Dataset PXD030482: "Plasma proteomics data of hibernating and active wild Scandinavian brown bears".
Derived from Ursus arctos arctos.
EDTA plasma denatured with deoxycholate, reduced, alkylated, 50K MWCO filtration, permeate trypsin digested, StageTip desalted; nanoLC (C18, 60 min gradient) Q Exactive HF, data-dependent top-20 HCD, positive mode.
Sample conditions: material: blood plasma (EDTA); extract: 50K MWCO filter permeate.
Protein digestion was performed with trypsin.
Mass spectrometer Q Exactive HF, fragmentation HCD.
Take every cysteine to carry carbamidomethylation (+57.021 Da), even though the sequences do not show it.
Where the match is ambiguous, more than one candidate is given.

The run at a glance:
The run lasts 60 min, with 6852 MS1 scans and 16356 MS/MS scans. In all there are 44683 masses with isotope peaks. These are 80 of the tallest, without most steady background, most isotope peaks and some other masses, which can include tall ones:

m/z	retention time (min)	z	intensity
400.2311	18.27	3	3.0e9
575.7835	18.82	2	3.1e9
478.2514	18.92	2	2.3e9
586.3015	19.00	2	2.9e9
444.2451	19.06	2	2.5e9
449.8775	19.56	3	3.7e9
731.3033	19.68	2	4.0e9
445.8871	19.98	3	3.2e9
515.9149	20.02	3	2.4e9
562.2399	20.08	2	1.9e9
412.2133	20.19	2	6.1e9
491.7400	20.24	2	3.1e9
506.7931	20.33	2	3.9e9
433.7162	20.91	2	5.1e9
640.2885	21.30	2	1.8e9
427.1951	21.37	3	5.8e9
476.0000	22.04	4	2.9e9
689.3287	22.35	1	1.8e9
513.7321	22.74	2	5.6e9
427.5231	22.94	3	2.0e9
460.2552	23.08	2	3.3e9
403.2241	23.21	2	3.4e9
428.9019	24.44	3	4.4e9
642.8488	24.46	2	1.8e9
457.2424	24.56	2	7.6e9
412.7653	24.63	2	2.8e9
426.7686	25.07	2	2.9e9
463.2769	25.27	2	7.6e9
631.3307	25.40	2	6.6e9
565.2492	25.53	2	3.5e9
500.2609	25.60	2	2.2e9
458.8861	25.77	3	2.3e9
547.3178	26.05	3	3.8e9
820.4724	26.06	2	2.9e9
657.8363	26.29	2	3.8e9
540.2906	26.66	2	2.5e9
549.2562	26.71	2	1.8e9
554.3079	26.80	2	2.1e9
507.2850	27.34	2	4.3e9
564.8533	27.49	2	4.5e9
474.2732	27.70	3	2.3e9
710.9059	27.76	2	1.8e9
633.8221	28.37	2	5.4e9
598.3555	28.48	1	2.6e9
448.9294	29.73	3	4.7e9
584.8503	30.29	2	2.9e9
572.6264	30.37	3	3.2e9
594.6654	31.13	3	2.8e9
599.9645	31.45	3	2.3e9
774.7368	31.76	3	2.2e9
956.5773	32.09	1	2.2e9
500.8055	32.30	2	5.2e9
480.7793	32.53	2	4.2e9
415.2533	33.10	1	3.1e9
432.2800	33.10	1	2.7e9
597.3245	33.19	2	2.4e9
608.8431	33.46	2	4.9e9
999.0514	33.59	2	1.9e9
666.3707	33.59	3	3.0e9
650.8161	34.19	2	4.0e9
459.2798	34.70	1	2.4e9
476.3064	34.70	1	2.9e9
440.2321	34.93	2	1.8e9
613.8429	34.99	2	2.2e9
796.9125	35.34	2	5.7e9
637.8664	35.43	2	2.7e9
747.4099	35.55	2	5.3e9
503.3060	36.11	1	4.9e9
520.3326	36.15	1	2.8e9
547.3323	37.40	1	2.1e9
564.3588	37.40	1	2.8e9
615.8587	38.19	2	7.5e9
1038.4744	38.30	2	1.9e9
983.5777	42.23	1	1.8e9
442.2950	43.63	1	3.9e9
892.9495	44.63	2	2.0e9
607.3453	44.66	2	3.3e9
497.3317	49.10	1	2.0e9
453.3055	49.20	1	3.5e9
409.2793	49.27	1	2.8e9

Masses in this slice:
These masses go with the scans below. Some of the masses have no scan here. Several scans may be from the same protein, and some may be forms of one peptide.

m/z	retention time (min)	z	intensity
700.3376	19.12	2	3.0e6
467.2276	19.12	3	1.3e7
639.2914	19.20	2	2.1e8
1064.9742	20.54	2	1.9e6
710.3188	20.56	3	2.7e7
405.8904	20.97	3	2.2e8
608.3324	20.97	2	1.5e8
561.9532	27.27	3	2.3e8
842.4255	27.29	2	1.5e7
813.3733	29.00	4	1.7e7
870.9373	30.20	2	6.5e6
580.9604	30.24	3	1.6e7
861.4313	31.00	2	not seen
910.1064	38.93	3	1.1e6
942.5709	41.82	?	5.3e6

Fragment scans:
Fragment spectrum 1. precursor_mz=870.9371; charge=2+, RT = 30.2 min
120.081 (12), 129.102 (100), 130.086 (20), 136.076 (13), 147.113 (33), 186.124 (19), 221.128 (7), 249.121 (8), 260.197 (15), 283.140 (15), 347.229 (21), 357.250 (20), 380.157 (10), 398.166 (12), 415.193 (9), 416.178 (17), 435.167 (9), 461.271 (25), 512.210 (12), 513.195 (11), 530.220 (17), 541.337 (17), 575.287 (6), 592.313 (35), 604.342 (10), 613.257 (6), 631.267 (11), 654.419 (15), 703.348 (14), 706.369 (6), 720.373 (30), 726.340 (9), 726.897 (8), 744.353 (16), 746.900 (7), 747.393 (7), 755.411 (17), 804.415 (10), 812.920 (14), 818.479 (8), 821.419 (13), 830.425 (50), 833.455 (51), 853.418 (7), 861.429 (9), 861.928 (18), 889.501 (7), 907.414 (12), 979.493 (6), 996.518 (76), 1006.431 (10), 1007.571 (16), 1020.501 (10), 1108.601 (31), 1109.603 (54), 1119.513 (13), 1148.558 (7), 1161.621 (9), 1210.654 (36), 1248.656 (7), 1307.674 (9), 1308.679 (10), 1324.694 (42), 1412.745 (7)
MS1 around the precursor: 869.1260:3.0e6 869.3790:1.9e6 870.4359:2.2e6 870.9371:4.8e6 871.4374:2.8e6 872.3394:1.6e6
Labelled peaks: 129.102 y1-H2O; 130.086 y1-NH3; 136.076 imm Y; 147.113 y1; 186.124 internal GK; 260.197 y2; 347.229 y3; 398.166 b4-H2O; 415.193 internal N[+0.9840]GKN; 416.178 b4; 461.271 y4; 512.210 b5-H2O; 513.195 b5-NH3; 530.220 b5; 575.287 y5-NH3; 592.313 y5; 613.257 b6-H2O; 631.267 b6; 703.348 y6-NH3; 720.373 y6; 726.340 b7-H2O; 726.897 y12^2; 744.353 b7; 746.900 y13-NH3^2; 755.411 y13^2; 804.415 y14-NH3^2; 812.920 y14^2; 833.455 y7; 861.429 prec-H2O^2; 861.928 prec-NH3^2; 907.414 b8; 979.493 y8-NH3; 996.518 y8; 1020.501 b9; 1109.603 y9; 1148.558 b10; 1210.654 y10; 1307.674 y11-NH3; 1308.679 y11-NH3 iso1; 1324.694 y11
Rank 1: DN[+0.9840]GKNTLYLQMNSLK as its M+1 isotope (high)
From: Ig-like domain-containing protein (A0A452T3U3, Ursus maritimus)

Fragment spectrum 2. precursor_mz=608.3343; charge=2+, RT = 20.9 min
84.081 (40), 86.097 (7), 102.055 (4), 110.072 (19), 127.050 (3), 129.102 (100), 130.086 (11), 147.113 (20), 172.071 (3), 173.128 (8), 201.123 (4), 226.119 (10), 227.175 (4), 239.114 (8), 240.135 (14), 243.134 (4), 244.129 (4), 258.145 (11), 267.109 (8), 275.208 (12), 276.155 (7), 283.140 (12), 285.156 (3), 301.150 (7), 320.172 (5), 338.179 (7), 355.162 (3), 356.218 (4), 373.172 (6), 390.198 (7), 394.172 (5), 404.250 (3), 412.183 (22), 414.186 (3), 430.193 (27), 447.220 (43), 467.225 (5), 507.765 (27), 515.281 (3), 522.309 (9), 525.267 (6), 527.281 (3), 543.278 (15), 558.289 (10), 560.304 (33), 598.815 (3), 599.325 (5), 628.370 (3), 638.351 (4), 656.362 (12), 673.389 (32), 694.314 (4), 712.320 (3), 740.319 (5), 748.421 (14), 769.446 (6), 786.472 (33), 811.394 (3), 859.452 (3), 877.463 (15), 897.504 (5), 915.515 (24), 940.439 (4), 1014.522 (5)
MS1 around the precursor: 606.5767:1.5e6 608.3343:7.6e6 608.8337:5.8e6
Labelled peaks: 84.081 imm K-NH3; 86.097 imm L/I; 102.055 imm E; 129.102 y1-H2O; 130.086 y1-NH3; 147.113 y1; 172.071 internal GN; 227.175 internal LL; 243.134 internal EL; 244.129 internal DK; 258.145 y2-H2O; 276.155 y2; 283.140 b3-H2O; 285.156 internal IGN; 301.150 b3; 320.172 b6-NH3^2; 356.218 internal ELL; 373.172 y3-NH3; 390.198 y3; 412.183 b4-H2O; 430.193 b4; 447.220 y4; 515.281 a5; 522.309 y9^2; 525.267 b5-H2O; 543.278 b5; 560.304 y5; 599.325 prec-H2O^2; 628.370 a6; 638.351 b6-H2O; 656.362 b6; 673.389 y6; 769.446 b7; 786.472 y7; 897.504 y8-H2O; 915.515 y8
Rank 1: GDKELLIGNEK (very high)
From: Fibrinogen alpha chain (A0A452RFM8, Ursus americanus)

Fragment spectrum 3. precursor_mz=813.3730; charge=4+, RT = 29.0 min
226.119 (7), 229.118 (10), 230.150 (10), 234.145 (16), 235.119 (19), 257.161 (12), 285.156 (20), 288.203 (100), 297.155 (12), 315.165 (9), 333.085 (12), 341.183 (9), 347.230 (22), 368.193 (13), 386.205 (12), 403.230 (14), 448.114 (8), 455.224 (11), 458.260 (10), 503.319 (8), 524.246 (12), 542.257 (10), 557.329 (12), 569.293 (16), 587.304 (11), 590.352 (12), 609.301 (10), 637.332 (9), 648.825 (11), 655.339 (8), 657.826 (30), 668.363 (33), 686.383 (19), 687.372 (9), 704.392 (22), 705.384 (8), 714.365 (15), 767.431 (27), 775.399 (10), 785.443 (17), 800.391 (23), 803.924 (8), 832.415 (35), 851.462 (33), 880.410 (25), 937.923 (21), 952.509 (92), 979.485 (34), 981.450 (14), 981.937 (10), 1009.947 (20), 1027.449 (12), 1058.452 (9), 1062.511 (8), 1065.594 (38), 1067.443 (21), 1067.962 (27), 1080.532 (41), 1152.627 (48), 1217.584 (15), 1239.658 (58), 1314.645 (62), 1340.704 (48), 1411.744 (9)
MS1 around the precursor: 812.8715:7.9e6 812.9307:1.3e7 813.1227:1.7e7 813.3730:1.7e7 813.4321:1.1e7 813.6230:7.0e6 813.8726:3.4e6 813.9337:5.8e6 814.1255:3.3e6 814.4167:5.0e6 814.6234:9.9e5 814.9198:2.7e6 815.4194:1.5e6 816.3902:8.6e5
Labelled peaks: 229.118 b2; 230.150 internal TK; 235.119 internal PH; 288.203 y2; 315.165 internal GGSL; 333.085 internal DCG; 386.205 y3-NH3; 403.230 y3; 448.114 internal DCGD; 458.260 b4; 569.293 b5-H2O; 587.304 b5; 609.301 y11^2; 648.825 y12-H2O^2; 657.826 y12^2; 668.363 b6-H2O; 714.365 y13^2; 767.431 b7-H2O; 775.399 y7; 785.443 b7; 800.391 y15^2; 832.415 y8; 880.410 y16^2; 937.923 y17^2; 979.485 y9; 1009.947 y19^2; 1058.452 y20-H2O^2; 1062.511 y10-H2O; 1080.532 y10; 1217.584 y11; 1314.645 y12
Rank 1: EVTKEVVNSEDGSDCGDLPHTFGGSLDDIR as its M+2 isotope (very high)
From: Fibrinogen alpha chain (A0A452RFM8, Ursus americanus)

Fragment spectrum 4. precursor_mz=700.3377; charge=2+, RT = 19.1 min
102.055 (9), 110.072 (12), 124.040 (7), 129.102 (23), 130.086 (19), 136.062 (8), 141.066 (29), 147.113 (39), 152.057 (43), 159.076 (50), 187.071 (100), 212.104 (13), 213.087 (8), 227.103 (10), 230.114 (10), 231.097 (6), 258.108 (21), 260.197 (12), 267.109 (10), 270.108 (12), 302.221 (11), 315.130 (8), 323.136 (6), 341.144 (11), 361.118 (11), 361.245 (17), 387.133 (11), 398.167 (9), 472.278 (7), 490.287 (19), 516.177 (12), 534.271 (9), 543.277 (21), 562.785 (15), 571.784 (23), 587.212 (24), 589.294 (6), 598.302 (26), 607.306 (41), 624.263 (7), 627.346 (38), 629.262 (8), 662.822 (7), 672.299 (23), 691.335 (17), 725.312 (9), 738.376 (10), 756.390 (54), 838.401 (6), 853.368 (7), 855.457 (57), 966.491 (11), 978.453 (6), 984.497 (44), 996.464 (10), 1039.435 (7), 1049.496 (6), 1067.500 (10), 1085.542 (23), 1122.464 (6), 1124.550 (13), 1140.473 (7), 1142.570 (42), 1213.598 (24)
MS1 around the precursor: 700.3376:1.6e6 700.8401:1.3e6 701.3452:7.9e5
Labelled peaks: 102.055 imm E; 110.072 imm H; 129.102 y1-H2O; 130.086 y1-NH3; 147.113 y1; 159.076 a2; 187.071 b2; 213.087 internal TE-H2O; 230.114 a3; 231.097 internal TE; 258.108 b3; 260.197 y2; 267.109 internal EH; 315.130 b4; 361.245 y3; 398.167 b5-H2O; 472.278 y4-H2O; 490.287 y4; 534.271 y9-H2O^2; 543.277 y9^2; 562.785 y10-H2O^2; 571.784 y10^2; 598.302 y11-H2O^2; 607.306 y11^2; 627.346 y5; 662.822 y12-H2O^2; 691.335 prec-H2O^2; 738.376 y6-H2O; 756.390 y6; 855.457 y7; 966.491 y8-H2O; 984.497 y8; 1039.435 b10; 1085.542 y9; 1122.464 b11-H2O; 1124.550 y10-H2O; 1140.473 b11; 1142.570 y10; 1213.598 y11
Rank 1: GEAGTEVEHETLK (very high)
From: Fibrinogen alpha chain (A0A452RFM8, Ursus americanus)

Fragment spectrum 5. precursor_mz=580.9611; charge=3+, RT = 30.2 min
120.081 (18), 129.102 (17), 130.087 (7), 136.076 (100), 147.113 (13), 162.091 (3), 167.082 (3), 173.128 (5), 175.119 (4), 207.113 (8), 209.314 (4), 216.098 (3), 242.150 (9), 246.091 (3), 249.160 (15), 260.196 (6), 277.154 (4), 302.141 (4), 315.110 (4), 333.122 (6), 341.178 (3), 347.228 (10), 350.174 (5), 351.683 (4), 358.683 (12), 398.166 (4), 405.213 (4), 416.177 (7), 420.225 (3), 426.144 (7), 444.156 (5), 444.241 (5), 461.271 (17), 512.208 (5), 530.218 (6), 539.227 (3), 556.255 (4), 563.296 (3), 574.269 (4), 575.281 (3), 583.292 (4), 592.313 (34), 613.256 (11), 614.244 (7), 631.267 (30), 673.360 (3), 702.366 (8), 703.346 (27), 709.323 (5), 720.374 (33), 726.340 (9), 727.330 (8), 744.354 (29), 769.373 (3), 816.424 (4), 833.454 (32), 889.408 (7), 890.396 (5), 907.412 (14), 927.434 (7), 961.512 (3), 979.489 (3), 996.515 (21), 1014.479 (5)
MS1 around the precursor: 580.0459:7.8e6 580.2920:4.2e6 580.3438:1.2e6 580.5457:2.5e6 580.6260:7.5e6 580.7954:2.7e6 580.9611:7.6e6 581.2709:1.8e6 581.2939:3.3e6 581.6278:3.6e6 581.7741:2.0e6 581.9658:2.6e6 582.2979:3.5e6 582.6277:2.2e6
Labelled peaks: 129.102 y1-H2O; 130.087 y1-NH3; 136.076 imm Y; 147.113 y1; 216.098 internal NT; 242.150 internal LQ; 246.091 internal MN; 249.160 internal LY-CO; 260.196 y2; 277.154 internal LY; 315.110 internal MNS-H2O; 333.122 internal MNS; 347.228 y3; 351.683 y6-H2O^2; 398.166 b4-H2O; 405.213 internal YLQ; 416.177 b4; 444.241 y4-NH3; 461.271 y4; 512.208 b5-H2O; 530.218 b5; 575.281 y5-NH3; 592.313 y5; 613.256 b6-H2O; 614.244 b6-NH3; 631.267 b6; 702.366 y6-H2O; 703.346 y6-NH3; 720.374 y6; 726.340 b7-H2O; 727.330 b7-NH3; 744.354 b7; 816.424 y7-NH3; 833.454 y7; 889.408 b8-H2O; 890.396 b8-NH3; 907.412 b8; 979.489 y8-NH3; 996.515 y8
Rank 1: DN[+0.9840]GKNTLYLQMNSLK as its M+1 isotope (high)
From: Ig-like domain-containing protein (A0A452T3U3, Ursus maritimus)

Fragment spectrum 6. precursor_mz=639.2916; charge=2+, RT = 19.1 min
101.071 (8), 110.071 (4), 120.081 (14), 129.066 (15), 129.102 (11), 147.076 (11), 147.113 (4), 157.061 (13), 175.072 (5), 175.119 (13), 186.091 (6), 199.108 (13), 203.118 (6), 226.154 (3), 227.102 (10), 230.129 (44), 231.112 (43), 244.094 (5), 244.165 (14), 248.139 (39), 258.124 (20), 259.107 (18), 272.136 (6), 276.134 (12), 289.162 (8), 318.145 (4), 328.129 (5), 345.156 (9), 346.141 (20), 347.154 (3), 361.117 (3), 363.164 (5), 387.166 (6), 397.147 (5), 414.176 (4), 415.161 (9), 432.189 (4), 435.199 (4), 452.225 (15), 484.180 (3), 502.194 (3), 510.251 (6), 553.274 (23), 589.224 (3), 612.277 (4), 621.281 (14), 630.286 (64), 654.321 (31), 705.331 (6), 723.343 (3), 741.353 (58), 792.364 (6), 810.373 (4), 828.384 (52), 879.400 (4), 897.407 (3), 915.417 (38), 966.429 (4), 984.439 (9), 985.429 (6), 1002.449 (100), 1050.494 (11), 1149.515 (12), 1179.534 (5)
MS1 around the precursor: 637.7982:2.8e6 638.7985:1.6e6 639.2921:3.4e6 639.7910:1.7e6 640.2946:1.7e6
Labelled peaks: 101.071 a1; 120.081 imm F; 147.076 internal SS-CO; 157.061 internal SS-H2O; 175.072 internal SS; 175.119 y1; 248.139 a2; 258.124 b2-H2O; 259.107 b2-NH3; 272.136 y2-NH3; 276.134 b2; 289.162 y2; 345.156 b3-H2O; 346.141 b3-NH3; 363.164 b3; 432.189 b4-H2O; 435.199 y3-NH3; 452.225 y3; 553.274 y4; 630.286 prec-H2O^2; 654.321 y5; 723.343 y6-H2O; 741.353 y6; 810.373 y7-H2O; 828.384 y7; 897.407 y8-H2O; 915.417 y8; 984.439 y9-H2O; 985.429 y9-NH3; 1002.449 y9; 1149.515 y10
Rank 1: QFSSSSTTYNR (very high)
From: Fibrinogen alpha chain (A0A452RFM8, Ursus americanus)

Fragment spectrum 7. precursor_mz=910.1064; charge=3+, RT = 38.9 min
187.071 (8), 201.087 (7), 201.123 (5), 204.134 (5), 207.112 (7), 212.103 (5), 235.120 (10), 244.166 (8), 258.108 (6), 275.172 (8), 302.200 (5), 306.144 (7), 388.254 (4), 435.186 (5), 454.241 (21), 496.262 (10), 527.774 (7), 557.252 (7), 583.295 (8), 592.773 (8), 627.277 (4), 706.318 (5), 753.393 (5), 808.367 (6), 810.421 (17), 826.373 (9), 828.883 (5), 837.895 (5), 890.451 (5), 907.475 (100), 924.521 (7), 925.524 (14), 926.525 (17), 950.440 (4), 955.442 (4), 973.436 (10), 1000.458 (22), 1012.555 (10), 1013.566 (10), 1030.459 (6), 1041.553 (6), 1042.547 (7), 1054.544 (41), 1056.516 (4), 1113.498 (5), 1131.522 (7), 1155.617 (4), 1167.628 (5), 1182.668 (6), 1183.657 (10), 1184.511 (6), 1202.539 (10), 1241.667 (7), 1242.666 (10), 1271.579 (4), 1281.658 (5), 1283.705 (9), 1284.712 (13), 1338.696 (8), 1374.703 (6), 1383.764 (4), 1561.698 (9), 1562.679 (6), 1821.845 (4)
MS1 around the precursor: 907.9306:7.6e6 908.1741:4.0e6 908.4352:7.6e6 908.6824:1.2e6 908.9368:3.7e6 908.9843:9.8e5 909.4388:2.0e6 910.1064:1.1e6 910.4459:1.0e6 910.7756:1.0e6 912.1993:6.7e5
Labelled peaks: 201.123 internal LS; 212.103 internal PGG; 235.120 b2; 306.144 internal FGT; 454.241 y9^2; 496.262 y4; 527.774 y10^2; 557.252 b10-H2O^2; 583.295 y5; 592.773 b11-H2O^2; 753.393 y7; 808.367 b7-H2O; 810.421 y8; 826.373 b7; 828.883 b16-H2O^2; 837.895 b16^2; 890.451 y9-NH3; 907.475 y9; 955.442 b8-H2O; 973.436 b8; 1030.459 b9; 1054.544 y10; 1113.498 b10-H2O; 1131.522 b10; 1167.628 y11; 1202.539 b11; 1271.579 b12-H2O; 1281.658 y12; 1338.696 y13; 1561.698 b15; 1821.845 b17
Rank 1: HPDLESFFGTASTGNIFPGGLSPSHR (very high)
From: Fibrinogen alpha chain (A0A452RFM8, Ursus americanus)

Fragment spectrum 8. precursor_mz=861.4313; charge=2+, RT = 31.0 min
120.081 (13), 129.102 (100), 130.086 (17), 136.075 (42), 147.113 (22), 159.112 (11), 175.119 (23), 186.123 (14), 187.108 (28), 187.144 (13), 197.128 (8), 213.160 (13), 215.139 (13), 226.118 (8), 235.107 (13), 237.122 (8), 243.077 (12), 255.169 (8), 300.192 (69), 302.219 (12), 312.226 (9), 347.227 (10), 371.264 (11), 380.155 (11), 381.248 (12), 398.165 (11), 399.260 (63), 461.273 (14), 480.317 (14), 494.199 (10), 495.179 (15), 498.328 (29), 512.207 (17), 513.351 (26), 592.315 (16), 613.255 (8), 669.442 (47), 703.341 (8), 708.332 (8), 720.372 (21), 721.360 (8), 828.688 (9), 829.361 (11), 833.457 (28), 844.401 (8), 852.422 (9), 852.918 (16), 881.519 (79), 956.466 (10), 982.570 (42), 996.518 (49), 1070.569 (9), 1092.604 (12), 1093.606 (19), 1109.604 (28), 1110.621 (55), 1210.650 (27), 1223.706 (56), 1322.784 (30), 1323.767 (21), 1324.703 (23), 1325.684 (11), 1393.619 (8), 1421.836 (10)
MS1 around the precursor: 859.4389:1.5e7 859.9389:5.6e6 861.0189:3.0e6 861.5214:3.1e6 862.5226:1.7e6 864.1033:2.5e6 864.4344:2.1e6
Labelled peaks: 129.102 y1-H2O; 130.086 y1-NH3; 136.075 imm Y; 147.113 y1; 347.227 y3; 380.155 b4-H2O; 398.165 b4; 461.273 y4; 494.199 b5-H2O; 495.179 b5-NH3; 512.207 b5; 592.315 y5; 613.255 b6; 703.341 y6-NH3; 708.332 b7-H2O; 720.372 y6; 833.457 y7; 852.422 prec-H2O^2; 852.918 prec-NH3^2; 996.518 y8; 1109.604 y9; 1210.650 y10; 1324.703 y11
Rank 1: DN[-17.0265]GKNTLYLQMNSLK (moderate)
From: Ig-like domain-containing protein (A0A452T3U3, Ursus maritimus), if the peptide is right

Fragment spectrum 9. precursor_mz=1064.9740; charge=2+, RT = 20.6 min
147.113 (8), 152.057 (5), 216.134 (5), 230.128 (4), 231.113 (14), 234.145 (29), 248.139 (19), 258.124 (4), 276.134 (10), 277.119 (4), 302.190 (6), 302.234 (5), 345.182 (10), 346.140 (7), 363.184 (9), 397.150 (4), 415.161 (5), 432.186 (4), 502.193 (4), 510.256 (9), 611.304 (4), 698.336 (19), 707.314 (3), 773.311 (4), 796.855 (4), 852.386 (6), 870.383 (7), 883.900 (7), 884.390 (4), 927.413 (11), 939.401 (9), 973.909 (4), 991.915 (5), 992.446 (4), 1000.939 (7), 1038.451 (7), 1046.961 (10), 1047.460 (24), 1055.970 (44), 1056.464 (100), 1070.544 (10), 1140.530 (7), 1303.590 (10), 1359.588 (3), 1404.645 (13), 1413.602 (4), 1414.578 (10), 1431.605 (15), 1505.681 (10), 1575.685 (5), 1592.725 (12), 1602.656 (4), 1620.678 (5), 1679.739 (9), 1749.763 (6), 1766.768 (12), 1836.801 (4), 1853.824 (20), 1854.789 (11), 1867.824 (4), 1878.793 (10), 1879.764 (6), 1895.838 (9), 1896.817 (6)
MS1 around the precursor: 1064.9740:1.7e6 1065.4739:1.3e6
Against scan 6, this peptide measures about 851.36 Da heavier. The peaks in common include scan 6's b2. Moved by the same mass: that scan's y2 to 1140.530 (y10 here), y3 to 1303.590 (y11 here), y4 to 1404.645 (y12 here), y5 to 1505.681 (y13 here), y6 to 1592.725 (y14 here).
Labelled peaks: 147.113 y1; 216.134 y2-H2O; 234.145 y2; 248.139 a2; 258.124 b2-H2O; 276.134 b2; 277.119 internal FE; 345.182 y3-H2O; 346.140 b3-NH3; 363.184 y3; 432.186 b4-H2O; 510.256 y4; 611.304 y5; 698.336 y6; 707.314 b13-H2O^2; 796.855 y14^2; 852.386 y8-H2O; 870.383 y8; 883.900 b16^2; 927.413 y17^2; 939.401 b17-H2O^2; 991.915 b18^2; 992.446 y18-NH3^2; 1000.939 y18^2; 1055.970 prec-H2O^2; 1056.464 prec-NH3^2; 1140.530 y10; 1303.590 y11; 1404.645 y12; 1413.602 b13-H2O; 1414.578 b13-NH3; 1431.605 b13; 1505.681 y13; 1575.685 y14-NH3; 1592.725 y14; 1602.656 b15-NH3; 1679.739 y15; 1749.763 b16-NH3; 1766.768 b16; 1836.801 y17-NH3; 1853.824 y17; 1878.793 b17-NH3; 1895.838 b17
Rank 1: QFSSSSTTYNRGDSTFESK (very high)
From: Fibrinogen alpha chain (A0A452RFM8, Ursus americanus)

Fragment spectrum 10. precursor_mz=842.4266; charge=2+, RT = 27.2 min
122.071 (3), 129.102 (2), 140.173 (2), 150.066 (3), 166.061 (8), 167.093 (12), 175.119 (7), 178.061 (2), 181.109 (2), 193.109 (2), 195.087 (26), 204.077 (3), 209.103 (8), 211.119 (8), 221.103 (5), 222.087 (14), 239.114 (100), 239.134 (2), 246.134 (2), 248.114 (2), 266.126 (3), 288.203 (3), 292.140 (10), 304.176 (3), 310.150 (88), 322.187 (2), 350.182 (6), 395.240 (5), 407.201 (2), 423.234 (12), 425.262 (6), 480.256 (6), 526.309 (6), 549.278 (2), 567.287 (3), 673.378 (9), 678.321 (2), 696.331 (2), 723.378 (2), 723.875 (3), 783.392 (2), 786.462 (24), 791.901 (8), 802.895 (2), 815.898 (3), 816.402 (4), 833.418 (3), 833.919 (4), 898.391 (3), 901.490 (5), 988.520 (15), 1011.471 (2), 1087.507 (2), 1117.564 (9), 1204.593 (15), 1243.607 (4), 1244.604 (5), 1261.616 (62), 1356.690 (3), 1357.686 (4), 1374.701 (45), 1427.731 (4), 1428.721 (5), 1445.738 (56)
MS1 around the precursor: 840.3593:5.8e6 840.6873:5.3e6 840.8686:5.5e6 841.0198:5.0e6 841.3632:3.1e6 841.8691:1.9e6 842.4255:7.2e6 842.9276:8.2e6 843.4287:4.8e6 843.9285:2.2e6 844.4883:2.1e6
Labelled peaks: 175.119 y1; 181.109 internal HA-CO; 209.103 internal HA; 211.119 a2; 221.103 b2-H2O; 239.114 b2; 288.203 y2; 292.140 b3-H2O; 310.150 b3; 322.187 internal HAL; 395.240 a4; 423.234 b4; 425.262 y3; 480.256 b5; 526.309 y4; 549.278 b6-H2O; 567.287 b6; 673.378 y5; 678.321 b7-H2O; 696.331 b7; 723.378 y13^2; 723.875 y13^2 iso1; 783.392 y14-NH3^2; 786.462 y6; 791.901 y14^2; 833.418 prec-H2O^2; 833.919 prec-NH3^2; 898.391 b9; 901.490 y7; 988.520 y8; 1011.471 b10; 1117.564 y9; 1204.593 y10; 1243.607 y11-H2O; 1244.604 y11-H2O iso1; 1261.616 y11; 1356.690 y12-H2O; 1357.686 y12-NH3; 1374.701 y12; 1427.731 y13-H2O; 1428.721 y13-NH3; 1445.738 y13
Rank 1: THALGSESDIFTHLR (very high)
From: Fibrinogen alpha chain (A0A452RFM8, Ursus americanus)

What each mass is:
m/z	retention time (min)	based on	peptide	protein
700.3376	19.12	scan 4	GEAGTEVEHETLK	Fibrinogen alpha chain (A0A452RFM8)
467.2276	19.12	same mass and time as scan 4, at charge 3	GEAGTEVEHETLK	Fibrinogen alpha chain (A0A452RFM8)
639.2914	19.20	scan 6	QFSSSSTTYNR	Fibrinogen alpha chain (A0A452RFM8)
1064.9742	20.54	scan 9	QFSSSSTTYNRGDSTFESK	Fibrinogen alpha chain (A0A452RFM8)
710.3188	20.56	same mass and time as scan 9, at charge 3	QFSSSSTTYNRGDSTFESK	Fibrinogen alpha chain (A0A452RFM8)
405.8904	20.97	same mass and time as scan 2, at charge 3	GDKELLIGNEK	Fibrinogen alpha chain (A0A452RFM8)
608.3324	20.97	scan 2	GDKELLIGNEK	Fibrinogen alpha chain (A0A452RFM8)
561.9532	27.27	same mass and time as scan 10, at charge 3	THALGSESDIFTHLR	Fibrinogen alpha chain (A0A452RFM8)
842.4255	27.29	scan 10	THALGSESDIFTHLR	Fibrinogen alpha chain (A0A452RFM8)
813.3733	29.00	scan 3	EVTKEVVNSEDGSDCGDLPHTFGGSLDDIR as its M+2 isotope	Fibrinogen alpha chain (A0A452RFM8)
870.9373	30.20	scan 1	DN[+0.9840]GKNTLYLQMNSLK as its M+1 isotope	Ig-like domain-containing protein (A0A452T3U3)
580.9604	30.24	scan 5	DN[+0.9840]GKNTLYLQMNSLK as its M+1 isotope	Ig-like domain-containing protein (A0A452T3U3)
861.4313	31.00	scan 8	DN[-17.0265]GKNTLYLQMNSLK (uncertain)	Ig-like domain-containing protein (A0A452T3U3), if the peptide is right
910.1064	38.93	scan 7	HPDLESFFGTASTGNIFPGGLSPSHR	Fibrinogen alpha chain (A0A452RFM8)
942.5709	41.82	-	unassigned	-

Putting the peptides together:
- Scans 2, 3, 4, 6, 7, 9 and 10: 7 peptides of Fibrinogen alpha chain (A0A452RFM8, Ursus americanus). These scans cover residues 638-648, 677-706, 709-734, 740-754, 770-788 and 794-806 of its 1064 residues.